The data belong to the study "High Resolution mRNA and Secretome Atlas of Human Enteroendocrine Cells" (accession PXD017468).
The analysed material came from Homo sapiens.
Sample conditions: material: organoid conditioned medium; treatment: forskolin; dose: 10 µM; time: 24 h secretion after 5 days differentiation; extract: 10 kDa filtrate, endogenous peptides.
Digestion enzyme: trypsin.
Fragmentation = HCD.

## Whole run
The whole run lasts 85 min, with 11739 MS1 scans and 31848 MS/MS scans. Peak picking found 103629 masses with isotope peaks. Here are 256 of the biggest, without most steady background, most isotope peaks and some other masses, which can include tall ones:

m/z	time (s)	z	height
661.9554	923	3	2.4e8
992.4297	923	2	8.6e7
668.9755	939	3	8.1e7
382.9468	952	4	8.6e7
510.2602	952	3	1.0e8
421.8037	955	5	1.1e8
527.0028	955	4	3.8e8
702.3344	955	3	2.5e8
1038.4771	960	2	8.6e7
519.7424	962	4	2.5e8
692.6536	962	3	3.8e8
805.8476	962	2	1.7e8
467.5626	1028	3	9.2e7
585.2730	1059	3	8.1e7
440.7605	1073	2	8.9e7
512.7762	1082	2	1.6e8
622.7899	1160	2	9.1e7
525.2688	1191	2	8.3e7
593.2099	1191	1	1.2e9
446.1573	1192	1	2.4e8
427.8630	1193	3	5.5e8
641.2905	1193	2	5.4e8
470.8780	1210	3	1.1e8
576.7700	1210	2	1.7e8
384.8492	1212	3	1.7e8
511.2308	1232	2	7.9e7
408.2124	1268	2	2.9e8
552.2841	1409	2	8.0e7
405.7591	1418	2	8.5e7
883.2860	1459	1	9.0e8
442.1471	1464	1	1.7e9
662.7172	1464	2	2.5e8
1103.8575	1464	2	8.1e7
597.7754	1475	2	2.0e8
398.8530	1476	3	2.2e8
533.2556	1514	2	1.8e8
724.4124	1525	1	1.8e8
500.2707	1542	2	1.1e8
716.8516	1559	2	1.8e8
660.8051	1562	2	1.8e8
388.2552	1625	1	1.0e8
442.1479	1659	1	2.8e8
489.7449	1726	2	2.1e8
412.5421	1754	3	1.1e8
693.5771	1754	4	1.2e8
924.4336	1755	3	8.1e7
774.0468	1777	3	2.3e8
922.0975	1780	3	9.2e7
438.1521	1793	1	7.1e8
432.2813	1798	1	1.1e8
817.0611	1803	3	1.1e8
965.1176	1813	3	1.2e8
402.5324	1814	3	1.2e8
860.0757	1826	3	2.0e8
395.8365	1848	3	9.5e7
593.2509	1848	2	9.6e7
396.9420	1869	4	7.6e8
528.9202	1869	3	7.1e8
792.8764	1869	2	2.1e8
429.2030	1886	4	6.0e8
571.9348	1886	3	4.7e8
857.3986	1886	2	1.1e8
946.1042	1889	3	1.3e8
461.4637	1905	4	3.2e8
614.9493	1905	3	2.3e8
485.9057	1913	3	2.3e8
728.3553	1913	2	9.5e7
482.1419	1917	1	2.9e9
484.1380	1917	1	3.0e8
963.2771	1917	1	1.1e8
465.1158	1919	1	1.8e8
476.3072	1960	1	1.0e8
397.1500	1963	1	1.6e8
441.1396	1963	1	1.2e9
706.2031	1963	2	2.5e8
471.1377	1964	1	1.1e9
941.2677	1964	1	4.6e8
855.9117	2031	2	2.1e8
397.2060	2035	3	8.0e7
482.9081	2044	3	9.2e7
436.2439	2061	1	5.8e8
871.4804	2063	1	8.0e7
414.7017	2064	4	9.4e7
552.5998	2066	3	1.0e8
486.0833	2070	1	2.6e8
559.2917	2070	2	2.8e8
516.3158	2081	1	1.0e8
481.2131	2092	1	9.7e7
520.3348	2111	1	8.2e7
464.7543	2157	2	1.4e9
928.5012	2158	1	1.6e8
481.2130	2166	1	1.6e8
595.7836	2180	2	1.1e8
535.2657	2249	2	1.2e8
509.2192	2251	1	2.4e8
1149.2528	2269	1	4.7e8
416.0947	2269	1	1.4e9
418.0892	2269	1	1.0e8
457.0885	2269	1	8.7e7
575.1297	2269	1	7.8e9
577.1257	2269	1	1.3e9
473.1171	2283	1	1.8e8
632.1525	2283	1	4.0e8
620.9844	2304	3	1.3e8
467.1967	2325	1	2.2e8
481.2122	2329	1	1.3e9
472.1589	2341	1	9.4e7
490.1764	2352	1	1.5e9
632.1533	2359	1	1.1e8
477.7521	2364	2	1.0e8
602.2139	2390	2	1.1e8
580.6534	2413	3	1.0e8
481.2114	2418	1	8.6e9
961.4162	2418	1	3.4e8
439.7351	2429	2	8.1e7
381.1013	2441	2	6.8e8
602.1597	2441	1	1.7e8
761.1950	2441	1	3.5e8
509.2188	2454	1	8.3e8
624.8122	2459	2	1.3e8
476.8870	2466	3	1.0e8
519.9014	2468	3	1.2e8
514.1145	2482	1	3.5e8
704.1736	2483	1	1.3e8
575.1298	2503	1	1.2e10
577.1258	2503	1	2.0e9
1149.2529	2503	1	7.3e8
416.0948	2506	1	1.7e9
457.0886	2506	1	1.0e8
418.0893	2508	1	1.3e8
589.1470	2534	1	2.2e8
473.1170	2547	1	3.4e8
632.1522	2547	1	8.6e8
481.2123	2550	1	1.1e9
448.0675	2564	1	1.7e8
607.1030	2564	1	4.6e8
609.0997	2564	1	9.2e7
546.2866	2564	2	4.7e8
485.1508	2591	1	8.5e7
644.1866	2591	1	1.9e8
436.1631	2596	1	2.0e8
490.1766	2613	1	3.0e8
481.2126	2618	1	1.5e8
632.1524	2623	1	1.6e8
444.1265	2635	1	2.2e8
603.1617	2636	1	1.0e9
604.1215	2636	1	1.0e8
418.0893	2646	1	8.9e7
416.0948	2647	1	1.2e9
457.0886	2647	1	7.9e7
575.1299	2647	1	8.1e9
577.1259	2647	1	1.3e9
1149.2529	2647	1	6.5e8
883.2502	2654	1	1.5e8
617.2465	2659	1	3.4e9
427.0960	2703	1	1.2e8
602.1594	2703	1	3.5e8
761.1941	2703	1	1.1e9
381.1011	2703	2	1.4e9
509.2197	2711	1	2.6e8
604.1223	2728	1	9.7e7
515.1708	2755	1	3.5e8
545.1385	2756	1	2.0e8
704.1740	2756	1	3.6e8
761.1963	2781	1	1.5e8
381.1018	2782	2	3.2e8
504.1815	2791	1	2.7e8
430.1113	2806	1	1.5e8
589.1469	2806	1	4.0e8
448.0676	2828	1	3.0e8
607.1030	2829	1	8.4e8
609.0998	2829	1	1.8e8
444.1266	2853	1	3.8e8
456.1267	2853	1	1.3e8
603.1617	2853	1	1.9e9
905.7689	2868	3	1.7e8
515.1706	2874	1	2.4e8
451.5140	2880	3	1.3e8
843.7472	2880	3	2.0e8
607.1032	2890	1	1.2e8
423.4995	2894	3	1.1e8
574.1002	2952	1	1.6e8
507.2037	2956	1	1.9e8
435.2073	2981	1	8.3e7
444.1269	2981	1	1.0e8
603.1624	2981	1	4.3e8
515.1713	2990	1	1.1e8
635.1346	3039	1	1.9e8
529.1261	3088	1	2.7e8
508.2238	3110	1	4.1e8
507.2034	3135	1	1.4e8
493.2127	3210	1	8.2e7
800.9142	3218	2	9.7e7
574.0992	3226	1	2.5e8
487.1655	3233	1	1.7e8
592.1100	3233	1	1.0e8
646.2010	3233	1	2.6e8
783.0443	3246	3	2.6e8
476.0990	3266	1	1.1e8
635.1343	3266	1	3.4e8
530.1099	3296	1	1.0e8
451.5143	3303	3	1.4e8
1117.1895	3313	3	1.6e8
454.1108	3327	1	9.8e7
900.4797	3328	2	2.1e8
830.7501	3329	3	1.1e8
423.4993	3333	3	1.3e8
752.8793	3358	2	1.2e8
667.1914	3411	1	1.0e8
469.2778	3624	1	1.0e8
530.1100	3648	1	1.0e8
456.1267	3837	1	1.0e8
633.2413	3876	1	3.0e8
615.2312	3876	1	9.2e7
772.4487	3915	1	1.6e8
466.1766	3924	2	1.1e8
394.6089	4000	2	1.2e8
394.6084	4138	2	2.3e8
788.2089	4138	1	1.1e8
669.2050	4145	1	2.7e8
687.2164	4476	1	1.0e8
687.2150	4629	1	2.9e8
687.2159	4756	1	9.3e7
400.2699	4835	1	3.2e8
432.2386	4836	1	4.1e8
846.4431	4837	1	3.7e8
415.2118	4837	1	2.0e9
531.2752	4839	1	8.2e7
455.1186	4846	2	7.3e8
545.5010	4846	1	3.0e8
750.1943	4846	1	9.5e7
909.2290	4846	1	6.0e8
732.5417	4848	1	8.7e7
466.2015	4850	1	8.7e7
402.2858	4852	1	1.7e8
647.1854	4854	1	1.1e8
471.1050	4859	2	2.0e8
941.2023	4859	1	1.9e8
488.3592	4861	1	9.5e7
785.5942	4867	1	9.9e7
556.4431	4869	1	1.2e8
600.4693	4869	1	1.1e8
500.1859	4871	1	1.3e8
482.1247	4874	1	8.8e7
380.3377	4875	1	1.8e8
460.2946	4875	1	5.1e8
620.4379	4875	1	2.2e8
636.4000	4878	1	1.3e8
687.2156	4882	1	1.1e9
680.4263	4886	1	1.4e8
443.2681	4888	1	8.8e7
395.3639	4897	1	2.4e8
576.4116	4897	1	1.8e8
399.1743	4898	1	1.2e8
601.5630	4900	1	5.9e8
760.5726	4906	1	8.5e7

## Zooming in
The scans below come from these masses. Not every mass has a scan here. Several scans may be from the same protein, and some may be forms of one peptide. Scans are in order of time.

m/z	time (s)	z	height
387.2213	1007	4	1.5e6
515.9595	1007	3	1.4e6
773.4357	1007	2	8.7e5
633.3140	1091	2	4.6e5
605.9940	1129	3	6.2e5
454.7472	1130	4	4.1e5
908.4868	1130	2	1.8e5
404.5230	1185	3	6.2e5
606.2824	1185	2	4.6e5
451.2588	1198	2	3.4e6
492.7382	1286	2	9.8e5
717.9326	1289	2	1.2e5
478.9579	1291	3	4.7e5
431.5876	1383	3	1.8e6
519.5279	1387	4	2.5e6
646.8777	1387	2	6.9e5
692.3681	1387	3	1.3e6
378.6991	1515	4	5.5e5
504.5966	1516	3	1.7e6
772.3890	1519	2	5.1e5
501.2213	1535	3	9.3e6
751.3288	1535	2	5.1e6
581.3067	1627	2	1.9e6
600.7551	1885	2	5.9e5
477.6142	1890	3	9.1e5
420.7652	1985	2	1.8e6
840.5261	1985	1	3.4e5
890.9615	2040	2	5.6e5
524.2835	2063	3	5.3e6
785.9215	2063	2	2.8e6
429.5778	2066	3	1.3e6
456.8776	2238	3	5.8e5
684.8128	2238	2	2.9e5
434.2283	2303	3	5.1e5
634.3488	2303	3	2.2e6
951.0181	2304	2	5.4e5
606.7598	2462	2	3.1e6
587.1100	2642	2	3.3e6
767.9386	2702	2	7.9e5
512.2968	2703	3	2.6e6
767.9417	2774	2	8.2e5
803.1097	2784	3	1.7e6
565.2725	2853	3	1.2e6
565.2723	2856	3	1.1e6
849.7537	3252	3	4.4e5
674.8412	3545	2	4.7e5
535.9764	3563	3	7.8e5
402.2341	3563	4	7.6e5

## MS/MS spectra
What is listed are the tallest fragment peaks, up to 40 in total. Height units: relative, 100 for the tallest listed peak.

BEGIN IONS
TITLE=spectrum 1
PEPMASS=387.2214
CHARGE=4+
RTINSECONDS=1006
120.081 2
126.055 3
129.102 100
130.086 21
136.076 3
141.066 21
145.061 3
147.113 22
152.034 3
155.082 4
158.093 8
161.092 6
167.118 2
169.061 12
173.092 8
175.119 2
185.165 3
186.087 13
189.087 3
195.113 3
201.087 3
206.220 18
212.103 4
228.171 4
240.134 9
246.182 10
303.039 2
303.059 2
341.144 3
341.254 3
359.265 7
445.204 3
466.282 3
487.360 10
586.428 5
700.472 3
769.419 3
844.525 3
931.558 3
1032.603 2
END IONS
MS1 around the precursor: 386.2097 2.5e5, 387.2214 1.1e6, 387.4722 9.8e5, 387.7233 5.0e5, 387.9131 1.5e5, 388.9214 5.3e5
Call: ANAEKTSGSNVKIVK, probability 99%
Protein: ATP synthase F(1) complex subunit epsilon, mitochondrial (ATP5F1E, P56381)
Marked peaks: y1-H2O at 129.102, y1 at 147.113, y1-NH3 at 130.086, b2 at 186.087, b2-NH3 at 169.061, y4 at 487.360, y2 at 246.182, a2 at 158.093, y3 at 359.265, y5 at 586.428, y2-H2O at 228.171, y8 at 844.525, y9 at 931.558, y3-H2O at 341.254, y9(2+) at 466.282, y6 at 700.472, y10 at 1032.603

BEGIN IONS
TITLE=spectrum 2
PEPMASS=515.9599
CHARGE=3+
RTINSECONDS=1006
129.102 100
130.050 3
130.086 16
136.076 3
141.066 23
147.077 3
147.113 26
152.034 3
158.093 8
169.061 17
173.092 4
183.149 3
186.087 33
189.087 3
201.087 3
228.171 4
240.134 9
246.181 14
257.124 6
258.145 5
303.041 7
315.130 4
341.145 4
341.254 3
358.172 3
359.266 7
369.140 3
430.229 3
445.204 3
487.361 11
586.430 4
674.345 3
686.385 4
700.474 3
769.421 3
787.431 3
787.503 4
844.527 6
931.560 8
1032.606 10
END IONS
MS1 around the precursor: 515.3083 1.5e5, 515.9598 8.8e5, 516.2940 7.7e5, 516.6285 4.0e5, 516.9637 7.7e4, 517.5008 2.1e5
The same neutral mass as scan 1, at another charge and at about the same time. Recurring here: scan 1's y2, y3, y4, y5, y6, y8, y9 and y10.
Call: ANAEKTSGSNVKIVK, probability 99%
Protein: ATP synthase F(1) complex subunit epsilon, mitochondrial (ATP5F1E, P56381)
Marked peaks: y1-H2O at 129.102, b2 at 186.087, y1 at 147.113, b2-NH3 at 169.061, y1-NH3 at 130.086, y2 at 246.181, y4 at 487.361, y10 at 1032.606, EK-H2O internal at 240.134, y9 at 931.560, a2 at 158.093, y3 at 359.266, b3 at 257.124, y8 at 844.527, EK internal at 258.145, y7 at 787.503, NAE internal at 315.130, y5 at 586.430, y2-H2O at 228.171, AE-CO internal at 173.092, y3-H2O at 341.254, TS internal at 189.087, b4-NH3 at 369.140, AEKT internal at 430.229, y6 at 700.474, AE internal at 201.087, GSNV internal at 358.172

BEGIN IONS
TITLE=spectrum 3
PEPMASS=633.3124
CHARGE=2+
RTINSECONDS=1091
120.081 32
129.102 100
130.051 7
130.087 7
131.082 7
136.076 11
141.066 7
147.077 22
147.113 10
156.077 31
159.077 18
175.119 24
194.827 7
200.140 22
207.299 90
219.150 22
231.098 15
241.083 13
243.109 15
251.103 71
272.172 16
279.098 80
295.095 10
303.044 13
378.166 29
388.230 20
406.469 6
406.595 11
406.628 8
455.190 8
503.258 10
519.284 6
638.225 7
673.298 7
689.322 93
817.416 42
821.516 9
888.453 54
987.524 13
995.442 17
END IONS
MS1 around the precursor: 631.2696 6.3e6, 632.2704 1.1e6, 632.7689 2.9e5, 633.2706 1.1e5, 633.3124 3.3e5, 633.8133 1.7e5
Call: DYVAKGEDVNR, probability 99%
Protein: Myotrophin (MTPN, P58546)
Marked peaks: y6 at 689.322, b2 at 279.098, a2 at 251.103, y8 at 888.453, y7 at 817.416, b3 at 378.166, y1 at 175.119, AK internal at 200.140, y3 at 388.230, y9 at 987.524, Imm-Y at 136.076, y4 at 503.258

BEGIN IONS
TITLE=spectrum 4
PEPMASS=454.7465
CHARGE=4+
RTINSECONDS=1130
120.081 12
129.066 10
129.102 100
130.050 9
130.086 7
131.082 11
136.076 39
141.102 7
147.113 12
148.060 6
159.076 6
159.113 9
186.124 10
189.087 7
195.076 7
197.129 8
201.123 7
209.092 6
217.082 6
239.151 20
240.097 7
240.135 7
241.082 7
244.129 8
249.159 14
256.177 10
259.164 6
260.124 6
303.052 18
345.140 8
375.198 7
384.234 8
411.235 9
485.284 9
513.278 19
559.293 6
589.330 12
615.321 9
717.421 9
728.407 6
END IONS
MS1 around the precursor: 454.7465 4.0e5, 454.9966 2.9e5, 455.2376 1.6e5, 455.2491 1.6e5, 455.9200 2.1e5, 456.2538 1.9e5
Call: VRQEESEQIKTLNNK, probability 99%
Protein: Keratin, type II cytoskeletal 7 (KRT7, P08729) (or a close relative)
Marked peaks: y1-H2O at 129.102, b2-NH3 at 239.151, b4 at 513.278, y5 at 589.330, y1 at 147.113, b2-NH3(2+) at 120.081, y2(2+) at 131.082, b2 at 256.177, a4 at 485.284, y6 at 717.421, b3 at 384.234, SEQ internal at 345.140, y2-NH3 at 244.129, y3 at 375.198, y1-NH3 at 130.086

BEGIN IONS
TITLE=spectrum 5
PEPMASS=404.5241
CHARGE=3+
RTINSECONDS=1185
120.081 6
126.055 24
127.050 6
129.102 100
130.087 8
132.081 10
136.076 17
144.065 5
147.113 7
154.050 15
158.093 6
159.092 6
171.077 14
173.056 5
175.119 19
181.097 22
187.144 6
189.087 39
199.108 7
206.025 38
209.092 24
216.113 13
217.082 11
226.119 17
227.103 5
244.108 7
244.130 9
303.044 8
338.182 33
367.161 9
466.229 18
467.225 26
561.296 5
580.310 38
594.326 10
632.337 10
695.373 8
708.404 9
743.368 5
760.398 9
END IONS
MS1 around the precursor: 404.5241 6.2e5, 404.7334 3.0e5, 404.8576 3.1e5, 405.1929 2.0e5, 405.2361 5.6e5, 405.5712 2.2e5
Call: SEGDDKIEYR, probability 99%
Protein: rRNA 2'-O-methyltransferase fibrillarin (FBL, P22087)
Marked peaks: a2 at 189.087, y4 at 580.310, y2 at 338.182, y3 at 467.225, y1 at 175.119, Imm-Y at 136.076, b2 at 217.082, y5 at 708.404, y1-NH3 at 158.093

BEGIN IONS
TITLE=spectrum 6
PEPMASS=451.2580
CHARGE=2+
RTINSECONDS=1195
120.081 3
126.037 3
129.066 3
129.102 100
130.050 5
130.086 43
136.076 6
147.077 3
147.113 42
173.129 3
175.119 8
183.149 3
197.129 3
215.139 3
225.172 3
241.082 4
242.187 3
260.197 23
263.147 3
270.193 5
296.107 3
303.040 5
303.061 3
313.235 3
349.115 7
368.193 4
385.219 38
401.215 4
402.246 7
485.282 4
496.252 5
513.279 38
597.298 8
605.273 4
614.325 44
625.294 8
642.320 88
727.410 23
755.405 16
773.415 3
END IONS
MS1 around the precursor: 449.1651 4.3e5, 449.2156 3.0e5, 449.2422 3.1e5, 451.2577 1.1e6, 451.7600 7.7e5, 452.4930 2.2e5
Call: RLDQELK, probability 35% / RIDQELK, probability 35% / RVEQEIK, probability 25%
Protein: Small ribosomal subunit protein uS4 (RPS9, P46781) (or a close relative), if the peptide is right
Marked peaks for the leading candidate: y1-H2O at 129.102, b5 at 642.320, a5 at 614.325, y1-NH3 at 130.086, y1 at 147.113, b3 at 385.219, b4 at 513.279, y2 at 260.197, a6 at 727.410, b6 at 755.405, b5-NH3 at 625.294, b2 at 270.193, b4-NH3 at 496.252, a4 at 485.282, b3-NH3 at 368.193, y2-H2O at 242.187

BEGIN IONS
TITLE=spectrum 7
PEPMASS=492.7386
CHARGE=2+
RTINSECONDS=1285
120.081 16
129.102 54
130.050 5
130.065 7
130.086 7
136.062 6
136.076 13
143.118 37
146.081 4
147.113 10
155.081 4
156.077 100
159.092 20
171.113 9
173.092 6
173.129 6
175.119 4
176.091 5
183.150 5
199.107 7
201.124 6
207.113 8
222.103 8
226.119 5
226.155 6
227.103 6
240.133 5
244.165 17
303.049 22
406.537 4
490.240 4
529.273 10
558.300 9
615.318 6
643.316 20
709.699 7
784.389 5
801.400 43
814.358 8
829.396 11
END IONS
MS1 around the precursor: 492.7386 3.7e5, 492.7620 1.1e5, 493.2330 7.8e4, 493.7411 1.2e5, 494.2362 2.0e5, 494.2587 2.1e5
Call: GISRDNWH, probability 95%
Protein: Small ribosomal subunit protein eS8 (RPS8, P62241)
Marked peaks: y1 at 156.077, a7 at 801.400, a2 at 143.118, b6 at 643.316, Imm-W at 159.092, b7 at 829.396, b5 at 529.273, b2 at 171.113, y6 at 814.358, a6 at 615.318, IS-CO internal at 173.129, IS internal at 201.124, b3-H2O at 240.133

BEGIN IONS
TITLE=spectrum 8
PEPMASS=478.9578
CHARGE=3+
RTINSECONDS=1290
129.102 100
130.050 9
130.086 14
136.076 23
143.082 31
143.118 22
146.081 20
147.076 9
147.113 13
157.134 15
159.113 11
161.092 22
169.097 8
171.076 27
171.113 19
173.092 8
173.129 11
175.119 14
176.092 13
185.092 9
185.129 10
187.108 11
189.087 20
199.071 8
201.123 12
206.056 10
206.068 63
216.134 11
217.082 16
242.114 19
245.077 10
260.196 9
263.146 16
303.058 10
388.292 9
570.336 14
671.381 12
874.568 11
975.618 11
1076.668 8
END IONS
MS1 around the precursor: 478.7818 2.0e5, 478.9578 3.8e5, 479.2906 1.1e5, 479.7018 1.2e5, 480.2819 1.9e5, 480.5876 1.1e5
Call: STAVTTSSAKIKLK, probability 99%
Protein: RNA-binding protein Raly (RALY, Q9UKM9)
Marked peaks: y1-H2O at 129.102, b2-H2O at 171.076, a2 at 161.092, b2 at 189.087, b3-H2O at 242.114, y1-NH3 at 130.086, y1 at 147.113, y8 at 874.568, y9 at 975.618, y3 at 388.292, y2 at 260.196, y10 at 1076.668

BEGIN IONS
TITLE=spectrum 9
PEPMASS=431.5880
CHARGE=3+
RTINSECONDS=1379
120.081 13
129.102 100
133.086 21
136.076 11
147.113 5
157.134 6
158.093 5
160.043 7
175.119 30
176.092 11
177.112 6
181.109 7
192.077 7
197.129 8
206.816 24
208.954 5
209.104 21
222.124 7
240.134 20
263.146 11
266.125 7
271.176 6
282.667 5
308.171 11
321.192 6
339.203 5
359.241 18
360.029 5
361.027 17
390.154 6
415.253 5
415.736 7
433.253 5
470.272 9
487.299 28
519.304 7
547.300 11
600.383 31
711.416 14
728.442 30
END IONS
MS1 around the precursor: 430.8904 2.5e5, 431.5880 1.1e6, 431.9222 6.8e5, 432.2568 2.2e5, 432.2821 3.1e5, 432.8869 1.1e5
Call: EKVAHQLQALR, probability 99%
Protein: Chromogranin-A (CHGA, P10645)
Marked peaks: y5 at 600.383, y1 at 175.119, y6 at 728.442, y4 at 487.299, b2-H2O at 240.134, y3 at 359.241, y6-NH3 at 711.416, b5-H2O at 547.300, VAH internal at 308.171, y4-NH3 at 470.272, y2-NH3 at 271.176, y1-NH3 at 158.093, b3-H2O at 339.203, y7(2+) at 433.253

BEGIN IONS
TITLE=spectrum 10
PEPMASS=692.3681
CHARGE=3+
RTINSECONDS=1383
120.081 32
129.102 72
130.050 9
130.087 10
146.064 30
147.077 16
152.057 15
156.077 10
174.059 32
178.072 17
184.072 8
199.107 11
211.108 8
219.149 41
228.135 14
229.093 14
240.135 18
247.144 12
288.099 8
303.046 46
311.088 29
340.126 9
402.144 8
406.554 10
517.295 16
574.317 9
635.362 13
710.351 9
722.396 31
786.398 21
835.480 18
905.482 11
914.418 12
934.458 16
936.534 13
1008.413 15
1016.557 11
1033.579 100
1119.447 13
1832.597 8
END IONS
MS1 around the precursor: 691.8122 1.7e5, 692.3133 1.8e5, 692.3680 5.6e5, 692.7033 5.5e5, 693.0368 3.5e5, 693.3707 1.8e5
Call: (ac)-MNNQKQQKPTLSGQRFK, probability 99%
Protein: eIF5-mimic protein 2 (BZW1, Q7L1Q6)
Marked peaks: y9 at 1033.579, y1-H2O at 129.102, Imm-F at 120.081, b1 at 174.059, y6 at 722.396, a1 at 146.064, y7 at 835.480, y9(2+) at 517.295, NN internal at 229.093, y5 at 635.362, y8 at 936.534, b7 at 914.418, y9-NH3 at 1016.557, PT internal at 199.107, y1-NH3 at 130.087, b3 at 402.144, b2 at 288.099

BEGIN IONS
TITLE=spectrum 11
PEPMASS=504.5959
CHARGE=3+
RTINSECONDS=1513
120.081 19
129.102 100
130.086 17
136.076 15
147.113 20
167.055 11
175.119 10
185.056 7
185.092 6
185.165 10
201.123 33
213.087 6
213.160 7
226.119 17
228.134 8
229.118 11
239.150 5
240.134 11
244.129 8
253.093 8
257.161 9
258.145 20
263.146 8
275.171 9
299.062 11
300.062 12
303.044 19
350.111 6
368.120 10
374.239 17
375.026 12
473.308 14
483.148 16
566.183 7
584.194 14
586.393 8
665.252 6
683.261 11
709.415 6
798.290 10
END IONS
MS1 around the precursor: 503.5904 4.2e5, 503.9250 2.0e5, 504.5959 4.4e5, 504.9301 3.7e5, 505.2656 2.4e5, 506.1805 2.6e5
Call: DDHDTVDKIVVQK, probability 99%
Protein: Heterogeneous nuclear ribonucleoprotein A3 (HNRNPA3, P51991)
Marked peaks: y1-H2O at 129.102, y2-NH3 at 258.145, y1 at 147.113, y1-NH3 at 130.086, y3 at 374.239, b4 at 483.148, y4 at 473.308, b5 at 584.194, b6 at 683.261, b3 at 368.120, b7 at 798.290, y2 at 275.171, y2-H2O at 257.161, y5 at 586.393, b5-H2O at 566.183, b3-H2O at 350.111, b6-H2O at 665.252

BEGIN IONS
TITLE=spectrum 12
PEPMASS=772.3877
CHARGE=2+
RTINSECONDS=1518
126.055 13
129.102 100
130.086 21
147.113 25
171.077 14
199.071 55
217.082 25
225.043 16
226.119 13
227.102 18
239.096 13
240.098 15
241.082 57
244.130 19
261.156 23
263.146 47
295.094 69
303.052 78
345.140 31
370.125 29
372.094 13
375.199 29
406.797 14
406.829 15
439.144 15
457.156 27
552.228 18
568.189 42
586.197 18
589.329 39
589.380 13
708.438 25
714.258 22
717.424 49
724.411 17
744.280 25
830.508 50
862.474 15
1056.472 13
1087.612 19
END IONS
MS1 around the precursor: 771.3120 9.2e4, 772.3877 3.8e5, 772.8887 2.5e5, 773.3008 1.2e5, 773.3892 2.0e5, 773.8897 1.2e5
Compared with scan 4, this peptide measures about 272.20 Da lighter. Shared peaks include scan 4's y1, y3, y5 and y6. Shifted by that mass: scan 4's b4 to 241.082 (b2 here).
Call: (pyro)-QEESEQIKTLNNK, probability 99%
Protein: Keratin, type II cytoskeletal 7 (KRT7, P08729) (or a close relative)
Marked peaks: y1-H2O at 129.102, b2 at 241.082, ES-H2O internal at 199.071, y7 at 830.508, y6 at 717.424, b5-H2O at 568.189, y5 at 589.329, SEQ internal at 345.140, b3 at 370.125, y3 at 375.199, b4 at 457.156, ES internal at 217.082, y1 at 147.113, y2 at 261.156, b6 at 714.258, y1-NH3 at 130.086, y9 at 1087.612, y2-NH3 at 244.130, b5 at 586.197, b4-H2O at 439.144

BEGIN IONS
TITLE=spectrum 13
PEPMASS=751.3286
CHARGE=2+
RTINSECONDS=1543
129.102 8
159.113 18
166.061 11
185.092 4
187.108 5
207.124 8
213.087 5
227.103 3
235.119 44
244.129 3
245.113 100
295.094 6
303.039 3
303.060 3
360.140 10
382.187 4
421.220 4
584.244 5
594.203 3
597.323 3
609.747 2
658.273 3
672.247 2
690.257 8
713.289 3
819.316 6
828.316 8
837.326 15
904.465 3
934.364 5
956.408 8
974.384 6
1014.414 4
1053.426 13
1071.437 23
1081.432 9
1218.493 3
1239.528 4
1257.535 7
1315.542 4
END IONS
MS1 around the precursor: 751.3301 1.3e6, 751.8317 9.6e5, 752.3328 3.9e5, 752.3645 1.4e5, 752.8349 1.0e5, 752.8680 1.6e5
Call: SVPHFSDEDKDPE, probability 99%
Protein: Neuroendocrine protein 7B2 (SCG5, P05408)
Marked peaks: y2 at 245.113, PH internal at 235.119, a2 at 159.113, y3 at 360.140, y9 at 1081.432, PH-CO internal at 207.124, b11 at 1257.535, y8 at 934.364, PHFSD internal at 584.244, DP internal at 213.087, b2 at 187.108, y11 at 1315.542, b4 at 421.220, PHF internal at 382.187, DP-CO internal at 185.092, b11-H2O at 1239.528, b9 at 1014.414, y11(2+) at 658.273, PHFSDE internal at 713.289, y10 at 1218.493, y2-H2O at 227.103, DK internal at 244.129, y10(2+) at 609.747

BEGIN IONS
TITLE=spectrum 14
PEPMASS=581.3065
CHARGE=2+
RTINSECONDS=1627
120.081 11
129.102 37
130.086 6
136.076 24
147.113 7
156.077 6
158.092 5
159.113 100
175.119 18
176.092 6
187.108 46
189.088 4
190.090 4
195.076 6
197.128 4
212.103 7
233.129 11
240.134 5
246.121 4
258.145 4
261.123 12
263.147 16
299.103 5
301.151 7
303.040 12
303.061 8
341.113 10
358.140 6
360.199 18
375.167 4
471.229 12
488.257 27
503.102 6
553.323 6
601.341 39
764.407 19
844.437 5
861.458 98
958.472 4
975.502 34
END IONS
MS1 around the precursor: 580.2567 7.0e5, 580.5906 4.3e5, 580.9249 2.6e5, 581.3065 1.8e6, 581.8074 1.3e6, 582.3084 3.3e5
Call: SVNPYLQGQR, probability 99%
Protein: Neuroendocrine protein 7B2 (SCG5, P05408)
Marked peaks: a2 at 159.113, y7 at 861.458, b2 at 187.108, y5 at 601.341, y8 at 975.502, y4 at 488.257, Imm-Y at 136.076, y6 at 764.407, y3 at 360.199, y1 at 175.119, y4-NH3 at 471.229, PY internal at 261.123, PY-CO internal at 233.129, b3 at 301.151, NP internal at 212.103, y7-NH3 at 844.437, y1-NH3 at 158.092, NPY internal at 375.167, y8-NH3 at 958.472

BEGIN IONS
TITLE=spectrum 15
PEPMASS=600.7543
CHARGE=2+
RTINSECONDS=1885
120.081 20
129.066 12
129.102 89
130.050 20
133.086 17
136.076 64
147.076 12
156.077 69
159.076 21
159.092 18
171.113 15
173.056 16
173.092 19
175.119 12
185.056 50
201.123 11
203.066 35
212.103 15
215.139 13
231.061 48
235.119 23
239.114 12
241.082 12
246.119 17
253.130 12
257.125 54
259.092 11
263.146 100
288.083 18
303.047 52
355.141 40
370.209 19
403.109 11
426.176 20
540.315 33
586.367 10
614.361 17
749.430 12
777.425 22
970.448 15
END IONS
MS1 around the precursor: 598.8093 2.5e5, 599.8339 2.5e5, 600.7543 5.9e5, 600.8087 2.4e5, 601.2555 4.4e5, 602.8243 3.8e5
Call: DDGDEEGLLTH, probability 99%
Protein: RNA-binding protein Raly (RALY, Q9UKM9)
Marked peaks: y1 at 156.077, y2 at 257.125, b2 at 231.061, a2 at 203.066, y5 at 540.315, y3 at 370.209, b3 at 288.083, y9 at 970.448, y2-H2O at 239.114, b4 at 403.109

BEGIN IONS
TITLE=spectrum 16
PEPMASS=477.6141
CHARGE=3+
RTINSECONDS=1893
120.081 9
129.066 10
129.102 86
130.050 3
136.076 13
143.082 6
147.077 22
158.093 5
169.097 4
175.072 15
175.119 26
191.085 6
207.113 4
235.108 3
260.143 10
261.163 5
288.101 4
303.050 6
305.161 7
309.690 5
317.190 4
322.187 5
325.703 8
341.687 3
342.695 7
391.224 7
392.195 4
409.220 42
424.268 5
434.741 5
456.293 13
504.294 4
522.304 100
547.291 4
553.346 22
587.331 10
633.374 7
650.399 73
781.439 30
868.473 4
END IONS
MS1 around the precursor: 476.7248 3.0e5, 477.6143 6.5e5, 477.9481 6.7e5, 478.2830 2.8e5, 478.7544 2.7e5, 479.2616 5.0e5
Call: YPARVPPPPPIAR, probability 99%
Protein: Heterogeneous nuclear ribonucleoproteins C1/C2 (HNRNPC, P07910)
Marked peaks: y6 at 650.399, b7 at 781.439, y1 at 175.119, y5 at 553.346, y4 at 456.293, Imm-Y at 136.076, b5 at 587.331, y6(2+) at 325.703, b6(2+) at 342.695, b7(2+) at 391.224, y6-NH3 at 633.374, y1-NH3 at 158.093, PARV internal at 424.268, y6-NH3(2+) at 317.190

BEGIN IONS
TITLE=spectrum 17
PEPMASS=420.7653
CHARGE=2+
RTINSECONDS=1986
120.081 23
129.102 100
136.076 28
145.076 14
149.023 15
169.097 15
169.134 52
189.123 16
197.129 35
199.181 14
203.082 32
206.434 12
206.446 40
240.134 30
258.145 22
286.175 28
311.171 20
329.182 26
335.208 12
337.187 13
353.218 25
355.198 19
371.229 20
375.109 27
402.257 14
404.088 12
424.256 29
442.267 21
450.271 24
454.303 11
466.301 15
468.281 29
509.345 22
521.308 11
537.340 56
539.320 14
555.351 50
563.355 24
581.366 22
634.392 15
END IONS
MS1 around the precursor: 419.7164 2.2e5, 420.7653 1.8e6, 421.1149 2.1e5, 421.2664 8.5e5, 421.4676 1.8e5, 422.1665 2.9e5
Call: EKLIAPVA, probability 95%
Protein: L-lactate dehydrogenase B chain (LDHB, P07195)
Marked peaks: b5-H2O at 537.340, b5 at 555.351, b2-H2O at 240.134, y3 at 286.175, b3-H2O at 353.218, b2 at 258.145, b3 at 371.229, y2 at 189.123, b4-H2O at 466.301, b6-H2O at 634.392

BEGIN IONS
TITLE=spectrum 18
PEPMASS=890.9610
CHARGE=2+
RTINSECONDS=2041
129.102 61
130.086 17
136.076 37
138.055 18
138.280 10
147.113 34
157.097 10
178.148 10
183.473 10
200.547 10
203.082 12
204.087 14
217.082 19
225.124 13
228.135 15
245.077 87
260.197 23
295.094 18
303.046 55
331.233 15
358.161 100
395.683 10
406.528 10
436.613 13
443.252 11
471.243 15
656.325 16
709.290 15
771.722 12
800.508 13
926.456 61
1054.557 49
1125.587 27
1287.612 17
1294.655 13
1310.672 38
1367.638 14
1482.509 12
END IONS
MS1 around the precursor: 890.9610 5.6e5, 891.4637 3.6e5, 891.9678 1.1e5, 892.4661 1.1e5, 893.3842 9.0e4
Call: DELINAAKGSSNSYAIK, probability 99%
Protein: Small ribosomal subunit protein uS7 (RPS5, P46782)
Marked peaks: b3 at 358.161, b2 at 245.077, y1-H2O at 129.102, y9 at 926.456, y10 at 1054.557, y13 at 1310.672, Imm-Y at 136.076, y1 at 147.113, y11 at 1125.587, y2 at 260.197, a2 at 217.082, b13 at 1287.612, y1-NH3 at 130.086, b6 at 656.325, IN internal at 228.135, y3 at 331.233, b4 at 471.243, a4 at 443.252

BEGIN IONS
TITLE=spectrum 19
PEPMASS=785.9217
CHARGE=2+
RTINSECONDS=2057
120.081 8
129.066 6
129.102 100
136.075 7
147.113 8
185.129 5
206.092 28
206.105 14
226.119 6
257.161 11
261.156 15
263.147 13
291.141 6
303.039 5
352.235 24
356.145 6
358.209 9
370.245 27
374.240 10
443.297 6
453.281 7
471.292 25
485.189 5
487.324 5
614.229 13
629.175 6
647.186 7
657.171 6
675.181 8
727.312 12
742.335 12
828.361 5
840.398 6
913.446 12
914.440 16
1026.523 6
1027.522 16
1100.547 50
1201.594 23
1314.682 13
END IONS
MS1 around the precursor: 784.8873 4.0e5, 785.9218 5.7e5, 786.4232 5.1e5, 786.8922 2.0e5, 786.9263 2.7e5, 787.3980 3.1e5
Call: GAKLTPEEEEILNK, probability 99%
Protein: Small ribosomal subunit protein eS8 (RPS8, P62241)
Marked peaks: y1-H2O at 129.102, y9 at 1100.547, b4 at 370.245, b5 at 471.292, b4-H2O at 352.235, y10 at 1201.594, y2 at 261.156, y11 at 1314.682, PEEEE internal at 614.229, PEEEEI internal at 727.312, b3 at 257.161, y3 at 374.240, y1 at 147.113, b5-H2O at 453.281, PEE internal at 356.145, b2 at 129.066, a5 at 443.297, y4 at 487.324, PEEE internal at 485.189

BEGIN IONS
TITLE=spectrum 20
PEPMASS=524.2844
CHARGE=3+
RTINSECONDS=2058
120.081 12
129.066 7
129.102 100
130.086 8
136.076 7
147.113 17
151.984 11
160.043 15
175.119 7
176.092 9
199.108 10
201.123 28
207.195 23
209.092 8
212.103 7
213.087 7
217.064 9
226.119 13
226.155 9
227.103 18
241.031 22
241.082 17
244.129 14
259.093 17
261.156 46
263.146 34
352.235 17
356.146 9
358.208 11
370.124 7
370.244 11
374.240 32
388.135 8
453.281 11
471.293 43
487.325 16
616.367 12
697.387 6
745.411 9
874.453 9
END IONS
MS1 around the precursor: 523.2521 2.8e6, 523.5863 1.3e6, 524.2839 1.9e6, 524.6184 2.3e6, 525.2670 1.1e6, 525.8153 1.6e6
Same neutral mass as scan 19, at another charge and at about the same time. Shared peaks include scan 19's b2, b4, b5, y1, y2, y3 and y4.
Call: GAKLTPEEEEILNK, probability 99%
Protein: Small ribosomal subunit protein eS8 (RPS8, P62241)
Marked peaks: y1-H2O at 129.102, y2 at 261.156, b5 at 471.293, y3 at 374.240, y1 at 147.113, b4-H2O at 352.235, y4 at 487.325, y2-NH3 at 244.129, y5 at 616.367, b3-H2O(2+) at 120.081, b5-H2O at 453.281, b4 at 370.244, y6 at 745.411, PEE internal at 356.146, y7 at 874.453, y1-NH3 at 130.086, EEE internal at 388.135, b2 at 129.066, EEE-H2O internal at 370.124, b7 at 697.387

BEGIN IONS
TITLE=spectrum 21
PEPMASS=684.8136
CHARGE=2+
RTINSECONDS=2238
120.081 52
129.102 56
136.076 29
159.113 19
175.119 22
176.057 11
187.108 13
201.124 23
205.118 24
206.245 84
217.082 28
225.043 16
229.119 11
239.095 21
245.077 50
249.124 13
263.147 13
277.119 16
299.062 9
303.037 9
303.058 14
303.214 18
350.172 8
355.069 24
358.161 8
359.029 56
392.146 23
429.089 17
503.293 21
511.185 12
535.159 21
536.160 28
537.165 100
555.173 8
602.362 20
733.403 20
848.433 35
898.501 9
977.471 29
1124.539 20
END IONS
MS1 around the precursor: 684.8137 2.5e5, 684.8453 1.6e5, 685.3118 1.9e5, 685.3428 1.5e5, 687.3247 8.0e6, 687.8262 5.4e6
Call: DEFEDMVAEKR, probability 99%
Protein: Large ribosomal subunit protein uL16 (RPL10, P27635)
Marked peaks: Imm-F at 120.081, b2 at 245.077, y7 at 848.433, y8 at 977.471, a2 at 217.082, b3 at 392.146, y1 at 175.119, y4 at 503.293, y6 at 733.403, y9 at 1124.539, y5 at 602.362, y2 at 303.214

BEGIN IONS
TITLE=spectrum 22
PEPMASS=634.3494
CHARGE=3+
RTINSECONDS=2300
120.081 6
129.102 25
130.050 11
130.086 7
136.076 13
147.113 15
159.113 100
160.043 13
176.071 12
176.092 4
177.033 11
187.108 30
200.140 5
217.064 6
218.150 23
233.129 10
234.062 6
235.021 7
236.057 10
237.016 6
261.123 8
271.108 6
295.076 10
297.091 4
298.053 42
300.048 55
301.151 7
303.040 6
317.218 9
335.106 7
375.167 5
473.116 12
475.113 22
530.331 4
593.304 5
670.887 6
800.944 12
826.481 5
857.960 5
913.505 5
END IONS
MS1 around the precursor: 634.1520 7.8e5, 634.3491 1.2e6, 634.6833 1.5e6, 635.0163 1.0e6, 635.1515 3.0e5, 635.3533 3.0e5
Call: SVNPYLQGQRLDNVVAK, probability 90%
Protein: Neuroendocrine protein 7B2 (SCG5, P05408)
Marked peaks: y3(2+) at 159.113, b2 at 187.108, y1-H2O at 129.102, y2 at 218.150, y1 at 147.113, Imm-Y at 136.076, y14(2+) at 800.944, PY-CO internal at 233.129, y3 at 317.218, PY internal at 261.123, y1-NH3 at 130.086, b3 at 301.151, y12(2+) at 670.887, NPY internal at 375.167, y15(2+) at 857.960, y2-H2O at 200.140, y5 at 530.331

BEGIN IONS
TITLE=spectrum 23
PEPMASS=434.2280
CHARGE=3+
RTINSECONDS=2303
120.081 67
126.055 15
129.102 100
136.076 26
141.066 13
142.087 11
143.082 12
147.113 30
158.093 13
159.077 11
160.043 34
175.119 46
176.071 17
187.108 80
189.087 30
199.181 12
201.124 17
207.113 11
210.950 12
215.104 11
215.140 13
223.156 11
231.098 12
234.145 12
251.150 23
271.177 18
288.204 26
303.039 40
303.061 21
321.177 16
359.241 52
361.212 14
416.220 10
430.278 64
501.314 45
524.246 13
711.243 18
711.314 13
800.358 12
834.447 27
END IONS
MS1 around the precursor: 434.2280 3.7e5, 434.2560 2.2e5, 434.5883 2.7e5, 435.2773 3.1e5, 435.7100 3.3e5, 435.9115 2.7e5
Call: SELHGFEAAALR, probability 99%
Protein: Myosin-14 (MYH14, Q7Z406)
Marked peaks: Imm-F at 120.081, y4 at 430.278, y3 at 359.241, y1 at 175.119, y5 at 501.314, a2 at 189.087, y8 at 834.447, y2 at 288.204, LH internal at 251.150, y2-NH3 at 271.177, b5 at 524.246, y1-NH3 at 158.093, AA internal at 143.082, b7 at 800.358, LH-CO internal at 223.156

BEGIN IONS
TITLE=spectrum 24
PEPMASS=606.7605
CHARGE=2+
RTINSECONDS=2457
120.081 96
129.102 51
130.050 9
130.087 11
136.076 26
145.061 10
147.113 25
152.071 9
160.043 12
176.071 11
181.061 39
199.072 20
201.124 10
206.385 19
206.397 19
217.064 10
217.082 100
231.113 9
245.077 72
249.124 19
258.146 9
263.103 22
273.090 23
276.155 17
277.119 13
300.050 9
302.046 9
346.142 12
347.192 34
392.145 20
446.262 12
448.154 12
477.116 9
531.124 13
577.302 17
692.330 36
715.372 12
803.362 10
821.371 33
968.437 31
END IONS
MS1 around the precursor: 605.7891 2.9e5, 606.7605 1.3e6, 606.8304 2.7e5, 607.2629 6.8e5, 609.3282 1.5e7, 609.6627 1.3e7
Relative to scan 21, the neutral mass is about 156.11 Da lighter. Shared peaks include that scan's b2 and b3. Moved by the same mass: that scan's y2 to 147.113 (y1 here), y4 to 347.192 (y3 here), y5 to 446.262 (y4 here), y6 to 577.302 (y5 here), y7 to 692.330 (y6 here).
Call: DEFEDMVAEK, probability 99%
Protein: Large ribosomal subunit protein uL16 (RPL10, P27635)
Marked peaks: a2 at 217.082, Imm-F at 120.081, b2 at 245.077, y1-H2O at 129.102, y6 at 692.330, y3 at 347.192, y7 at 821.371, y8 at 968.437, y1 at 147.113, b3 at 392.145, EF-CO internal at 249.124, y5 at 577.302, y2 at 276.155, EF internal at 277.119, y4 at 446.262, DMV internal at 346.142, y1-NH3 at 130.087, y7-H2O at 803.362, y2-H2O at 258.146

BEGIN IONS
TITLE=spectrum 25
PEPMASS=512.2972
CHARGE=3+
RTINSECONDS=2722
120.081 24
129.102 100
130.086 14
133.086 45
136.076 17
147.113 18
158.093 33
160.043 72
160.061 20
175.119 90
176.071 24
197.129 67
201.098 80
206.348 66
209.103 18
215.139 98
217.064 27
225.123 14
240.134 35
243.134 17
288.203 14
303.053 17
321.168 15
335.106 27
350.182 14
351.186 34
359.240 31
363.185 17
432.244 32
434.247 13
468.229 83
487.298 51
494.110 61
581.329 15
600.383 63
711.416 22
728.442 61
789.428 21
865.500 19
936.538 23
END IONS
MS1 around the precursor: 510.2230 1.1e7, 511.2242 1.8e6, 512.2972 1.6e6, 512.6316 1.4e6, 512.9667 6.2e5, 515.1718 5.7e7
Compared with scan 9, the neutral mass is about 242.13 Da heavier. The peaks in common include that scan's y1, y3, y4, y5 and y6.
Call: ELEKVAHQLQALR, probability 99%
Protein: Chromogranin-A (CHGA, P10645)
Marked peaks: a2 at 215.139, y1 at 175.119, y5 at 600.383, y6 at 728.442, y4 at 487.298, y1-NH3 at 158.093, y3 at 359.240, y8 at 936.538, y6-NH3 at 711.416, b7-H2O at 789.428, y7 at 865.500, b2 at 243.134, b5-H2O at 581.329, b2-H2O at 225.123, y2 at 288.203

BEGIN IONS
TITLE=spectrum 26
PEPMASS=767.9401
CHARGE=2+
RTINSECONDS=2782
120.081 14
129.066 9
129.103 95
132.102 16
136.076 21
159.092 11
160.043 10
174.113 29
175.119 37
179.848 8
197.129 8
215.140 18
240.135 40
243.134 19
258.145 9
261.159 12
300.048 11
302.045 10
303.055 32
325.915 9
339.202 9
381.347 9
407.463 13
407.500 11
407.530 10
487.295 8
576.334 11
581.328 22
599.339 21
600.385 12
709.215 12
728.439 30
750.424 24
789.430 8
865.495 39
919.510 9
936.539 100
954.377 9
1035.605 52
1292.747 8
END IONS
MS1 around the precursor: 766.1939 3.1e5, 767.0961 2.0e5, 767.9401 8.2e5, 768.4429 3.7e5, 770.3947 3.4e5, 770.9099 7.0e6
Same neutral mass as scan 25, at another charge. Recurring here: scan 25's b2, y1, y4, y5, y6, y7 and y8.
Call: ELEKVAHQLQALR, probability 99%
Protein: Chromogranin-A (CHGA, P10645)
Marked peaks: y8 at 936.539, y9 at 1035.605, EK-H2O internal at 240.135, y7 at 865.495, y1 at 175.119, y6 at 728.439, b5-H2O at 581.328, b5 at 599.339, b2 at 243.134, a2 at 215.140, y5 at 600.385, EK internal at 258.145, y8-NH3 at 919.510, y11 at 1292.747, b7-H2O at 789.430, y4 at 487.295

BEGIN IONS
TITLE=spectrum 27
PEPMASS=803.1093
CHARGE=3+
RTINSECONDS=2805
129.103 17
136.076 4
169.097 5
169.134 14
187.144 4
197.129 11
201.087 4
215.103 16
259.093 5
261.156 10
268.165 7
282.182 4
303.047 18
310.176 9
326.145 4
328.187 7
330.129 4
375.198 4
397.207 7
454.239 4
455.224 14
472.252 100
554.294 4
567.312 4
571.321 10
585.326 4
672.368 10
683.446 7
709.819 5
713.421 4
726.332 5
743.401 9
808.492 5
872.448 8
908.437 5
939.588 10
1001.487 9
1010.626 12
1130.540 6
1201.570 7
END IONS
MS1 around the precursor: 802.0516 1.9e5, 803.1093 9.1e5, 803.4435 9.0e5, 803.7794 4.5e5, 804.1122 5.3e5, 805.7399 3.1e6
Call: (ac)-ATLKEKLIAPVAEEEATVPNNK, probability 99%
Protein: L-lactate dehydrogenase B chain (LDHB, P07195)
Marked peaks: y4 at 472.252, y1-H2O at 129.103, b2 at 215.103, PV-CO internal at 169.134, y4-NH3 at 455.224, b9 at 1010.626, PV internal at 197.129, y5 at 571.321, b8 at 939.588, y2 at 261.156, y6 at 672.368, y7 at 743.401, y9 at 1001.487, b3-H2O at 310.176, y8 at 872.448, y11 at 1201.570, PVAE internal at 397.207, b3 at 328.187, APV internal at 268.165, y10 at 1130.540, AP internal at 169.097, b7-H2O at 808.492, EE internal at 259.093, b5 at 585.326, AEE internal at 330.129, IAP internal at 282.182, b5-H2O at 567.312, AE internal at 201.087, y5-NH3 at 554.294, PNN internal at 326.145, y3 at 375.198, y4-H2O at 454.239, b6 at 713.421

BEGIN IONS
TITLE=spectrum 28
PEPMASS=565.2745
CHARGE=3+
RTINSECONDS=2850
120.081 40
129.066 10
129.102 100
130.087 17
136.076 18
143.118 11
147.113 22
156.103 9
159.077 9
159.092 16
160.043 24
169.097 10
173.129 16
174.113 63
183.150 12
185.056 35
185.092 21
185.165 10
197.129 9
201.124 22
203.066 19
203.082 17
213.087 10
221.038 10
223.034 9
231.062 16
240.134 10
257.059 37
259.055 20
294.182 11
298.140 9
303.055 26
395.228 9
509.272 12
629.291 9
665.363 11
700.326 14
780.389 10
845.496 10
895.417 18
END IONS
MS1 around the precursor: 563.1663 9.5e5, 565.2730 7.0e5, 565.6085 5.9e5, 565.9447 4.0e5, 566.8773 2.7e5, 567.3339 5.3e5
Call: DDIERAVDDGVNTFK, probability 99%
Protein: T-complex protein 1 subunit theta (CCT8, P50990)
Marked peaks: y1-H2O at 129.102, Imm-F at 120.081, y1 at 147.113, a2 at 203.066, y8 at 895.417, y1-NH3 at 130.087, b2 at 231.062, b6 at 700.326, y4 at 509.272, y2 at 294.182, y6 at 665.363, y7 at 780.389, b5 at 629.291, y3 at 395.228

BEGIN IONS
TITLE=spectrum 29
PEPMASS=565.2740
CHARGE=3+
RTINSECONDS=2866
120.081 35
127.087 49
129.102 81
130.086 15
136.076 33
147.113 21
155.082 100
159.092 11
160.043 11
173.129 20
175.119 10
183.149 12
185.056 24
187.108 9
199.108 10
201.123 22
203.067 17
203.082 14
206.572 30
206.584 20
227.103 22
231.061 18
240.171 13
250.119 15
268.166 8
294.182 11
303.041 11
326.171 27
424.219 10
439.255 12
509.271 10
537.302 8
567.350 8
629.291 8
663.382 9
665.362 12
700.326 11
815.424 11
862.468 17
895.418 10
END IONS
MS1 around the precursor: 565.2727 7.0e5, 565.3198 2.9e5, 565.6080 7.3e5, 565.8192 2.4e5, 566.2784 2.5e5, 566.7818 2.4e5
Same precursor as scan 28 and at about the same time. Shared peaks include scan 28's b2, b5, b6, y1, y2, y4, y6 and y8.
Call: DDIERAVDDGVNTFK, probability 99%
Protein: T-complex protein 1 subunit theta (CCT8, P50990)
Marked peaks: y1-H2O at 129.102, Imm-F at 120.081, y1 at 147.113, b2 at 231.061, a2 at 203.067, y1-NH3 at 130.086, y6 at 665.362, b6 at 700.326, y2 at 294.182, y4 at 509.271, y8 at 895.418, b5 at 629.291

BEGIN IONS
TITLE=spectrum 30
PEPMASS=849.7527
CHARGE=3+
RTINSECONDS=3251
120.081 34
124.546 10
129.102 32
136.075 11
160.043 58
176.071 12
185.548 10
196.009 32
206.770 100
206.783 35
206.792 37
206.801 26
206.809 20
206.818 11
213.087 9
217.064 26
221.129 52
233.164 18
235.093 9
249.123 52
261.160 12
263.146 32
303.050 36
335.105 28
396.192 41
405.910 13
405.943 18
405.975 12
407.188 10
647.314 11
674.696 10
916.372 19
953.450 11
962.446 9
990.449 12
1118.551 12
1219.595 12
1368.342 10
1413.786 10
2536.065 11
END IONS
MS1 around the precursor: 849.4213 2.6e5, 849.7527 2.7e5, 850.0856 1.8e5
Call: TFFLLGTTSSAAETKEVDQESQR as its M+2 isotope, probability 90%
Protein: Beta-1,3-galactosyltransferase 5 (B3GALT5, Q9Y2C3)
Marked peaks: b2 at 249.123, a2 at 221.129, b3 at 396.192, Imm-F at 120.081, y10 at 1219.595, y8 at 990.449, y9 at 1118.551, y18-H2O(2+) at 953.450, y5 at 647.314, y18(2+) at 962.446

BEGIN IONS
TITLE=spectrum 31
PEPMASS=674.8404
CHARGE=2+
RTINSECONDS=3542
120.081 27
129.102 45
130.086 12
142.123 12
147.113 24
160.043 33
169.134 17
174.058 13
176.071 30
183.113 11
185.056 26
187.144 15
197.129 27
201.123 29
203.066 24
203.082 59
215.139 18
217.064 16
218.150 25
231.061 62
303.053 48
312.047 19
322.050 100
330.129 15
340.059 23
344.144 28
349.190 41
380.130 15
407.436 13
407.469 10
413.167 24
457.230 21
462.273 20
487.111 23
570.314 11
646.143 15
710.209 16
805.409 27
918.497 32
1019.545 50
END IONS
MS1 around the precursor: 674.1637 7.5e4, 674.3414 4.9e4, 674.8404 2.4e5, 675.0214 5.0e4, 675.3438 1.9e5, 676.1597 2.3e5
Call: DDVTLDDLIMAK, probability 99%
Protein: 26S proteasome regulatory subunit 4 (PSMC1, P62191)
Marked peaks: b2 at 231.061, y9 at 1019.545, y1-H2O at 129.102, y3 at 349.190, y8 at 918.497, y2-NH3 at 201.123, LDD internal at 344.144, y7 at 805.409, y2 at 218.150, y1 at 147.113, b4-H2O at 413.167, a2 at 203.066, LDDL internal at 457.230, y4 at 462.273, b3 at 330.129, y1-NH3 at 130.086

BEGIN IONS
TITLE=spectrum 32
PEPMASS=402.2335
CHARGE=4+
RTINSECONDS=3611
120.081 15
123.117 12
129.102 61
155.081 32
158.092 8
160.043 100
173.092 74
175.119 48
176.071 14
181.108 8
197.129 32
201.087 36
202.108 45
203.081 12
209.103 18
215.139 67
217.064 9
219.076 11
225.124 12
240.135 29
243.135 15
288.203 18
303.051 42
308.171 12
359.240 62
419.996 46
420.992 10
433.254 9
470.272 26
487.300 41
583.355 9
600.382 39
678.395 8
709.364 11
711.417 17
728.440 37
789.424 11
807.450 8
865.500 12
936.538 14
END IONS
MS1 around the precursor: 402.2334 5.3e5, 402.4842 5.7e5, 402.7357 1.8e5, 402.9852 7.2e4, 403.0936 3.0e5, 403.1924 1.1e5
Compared with scan 25, the neutral mass is about 71.04 Da heavier. The peaks in common include scan 25's y1, y2, y3, y4, y5, y6, y7 and y8.
Call: AELEKVAHQLQALR, probability 99%
Protein: Chromogranin-A (CHGA, P10645)
Marked peaks: a2 at 173.092, EL-CO internal at 215.139, y3 at 359.240, y1 at 175.119, y4 at 487.300, y5 at 600.382, y6 at 728.440, b2 at 201.087, y4-NH3 at 470.272, y2 at 288.203, AH internal at 209.103, y6-NH3 at 711.417, EL internal at 243.135, y8 at 936.538, VAH internal at 308.171, EL-H2O internal at 225.124, y7 at 865.500, y5-NH3 at 583.355, y7(2+) at 433.254, AH-CO internal at 181.108, y1-NH3 at 158.092

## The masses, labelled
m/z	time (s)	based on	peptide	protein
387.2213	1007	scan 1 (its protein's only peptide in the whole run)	ANAEKTSGSNVKIVK	ATP5F1E (rests on one peptide)
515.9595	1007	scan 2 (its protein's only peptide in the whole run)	ANAEKTSGSNVKIVK	ATP5F1E (rests on one peptide)
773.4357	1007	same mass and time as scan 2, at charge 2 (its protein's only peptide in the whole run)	ANAEKTSGSNVKIVK	ATP5F1E (rests on one peptide)
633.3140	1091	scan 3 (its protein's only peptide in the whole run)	DYVAKGEDVNR	MTPN (rests on one peptide)
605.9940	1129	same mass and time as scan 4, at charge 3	VRQEESEQIKTLNNK	KRT7 (or a close relative)
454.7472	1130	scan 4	VRQEESEQIKTLNNK	KRT7 (or a close relative)
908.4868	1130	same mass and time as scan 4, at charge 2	VRQEESEQIKTLNNK	KRT7 (or a close relative)
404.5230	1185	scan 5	SEGDDKIEYR	FBL
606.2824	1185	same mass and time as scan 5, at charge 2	SEGDDKIEYR	FBL
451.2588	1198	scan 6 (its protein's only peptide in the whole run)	RLDQELK (only a guess)	RPS9 (or a close relative), if the peptide is right (rests on one peptide)
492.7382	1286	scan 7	GISRDNWH	RPS8
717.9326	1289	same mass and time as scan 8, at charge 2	STAVTTSSAKIKLK	RALY
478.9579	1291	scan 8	STAVTTSSAKIKLK	RALY
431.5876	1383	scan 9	EKVAHQLQALR	CHGA
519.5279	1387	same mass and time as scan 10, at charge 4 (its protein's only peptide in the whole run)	(ac)-MNNQKQQKPTLSGQRFK	BZW1 (rests on one peptide)
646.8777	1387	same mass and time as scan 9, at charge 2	EKVAHQLQALR	CHGA
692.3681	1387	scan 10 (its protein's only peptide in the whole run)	(ac)-MNNQKQQKPTLSGQRFK	BZW1 (rests on one peptide)
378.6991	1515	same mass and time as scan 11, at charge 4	DDHDTVDKIVVQK	HNRNPA3
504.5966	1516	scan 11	DDHDTVDKIVVQK	HNRNPA3
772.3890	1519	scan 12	(pyro)-QEESEQIKTLNNK	KRT7 (or a close relative)
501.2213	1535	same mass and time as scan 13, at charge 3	SVPHFSDEDKDPE	SCG5
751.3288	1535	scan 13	SVPHFSDEDKDPE	SCG5
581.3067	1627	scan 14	SVNPYLQGQR	SCG5
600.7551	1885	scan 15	DDGDEEGLLTH	RALY
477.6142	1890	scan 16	YPARVPPPPPIAR	HNRNPC
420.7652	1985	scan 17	EKLIAPVA	LDHB
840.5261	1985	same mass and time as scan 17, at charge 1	EKLIAPVA	LDHB
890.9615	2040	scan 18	DELINAAKGSSNSYAIK	RPS5
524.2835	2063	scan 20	GAKLTPEEEEILNK	RPS8
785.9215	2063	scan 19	GAKLTPEEEEILNK	RPS8
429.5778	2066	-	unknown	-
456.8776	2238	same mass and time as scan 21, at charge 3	DEFEDMVAEKR	RPL10
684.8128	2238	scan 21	DEFEDMVAEKR	RPL10
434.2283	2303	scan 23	SELHGFEAAALR	MYH14
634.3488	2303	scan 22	SVNPYLQGQRLDNVVAK	SCG5
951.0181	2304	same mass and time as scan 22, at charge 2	SVNPYLQGQRLDNVVAK	SCG5
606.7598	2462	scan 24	DEFEDMVAEK	RPL10
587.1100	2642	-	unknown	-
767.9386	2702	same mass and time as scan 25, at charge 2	ELEKVAHQLQALR	CHGA
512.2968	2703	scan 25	ELEKVAHQLQALR	CHGA
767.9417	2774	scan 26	ELEKVAHQLQALR	CHGA
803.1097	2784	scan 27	(ac)-ATLKEKLIAPVAEEEATVPNNK	LDHB
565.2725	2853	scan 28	DDIERAVDDGVNTFK	CCT8
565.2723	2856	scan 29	DDIERAVDDGVNTFK	CCT8
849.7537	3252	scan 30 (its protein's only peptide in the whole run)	TFFLLGTTSSAAETKEVDQESQR as its M+2 isotope	B3GALT5 (rests on one peptide)
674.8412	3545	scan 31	DDVTLDDLIMAK	PSMC1
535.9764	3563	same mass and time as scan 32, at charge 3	AELEKVAHQLQALR	CHGA
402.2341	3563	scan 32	AELEKVAHQLQALR	CHGA

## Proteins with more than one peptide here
- Scans 4 and 12: 2 peptides of Keratin, type II cytoskeletal 7 (KRT7, P08729). These scans cover residues 87-101 of its 469 residues.
- Scans 7, 19 and 20: 2 peptides of Small ribosomal subunit protein eS8 (RPS8, P62241). These scans cover residues 2-9 and 126-139 of its 208 residues.
- Scans 8 and 15: 2 peptides of RNA-binding protein Raly (RALY, Q9UKM9). These scans cover residues 170-183 and 277-287 of its 306 residues.
- Scans 9, 25, 26 and 32: 3 peptides of Chromogranin-A (CHGA, P10645). These scans cover residues 442-455 of its 457 residues.
- Scans 13, 14 and 22: 3 peptides of Neuroendocrine protein 7B2 (SCG5, P05408). These scans cover residues 182-198 and 200-212 of its 212 residues.
- Scans 17 and 27: 2 peptides of L-lactate dehydrogenase B chain (LDHB, P07195). These scans cover residues 2-23 of its 334 residues.
- Scans 21 and 24: 2 peptides of Large ribosomal subunit protein uL16 (RPL10, P27635). These scans cover residues 179-189 of its 214 residues.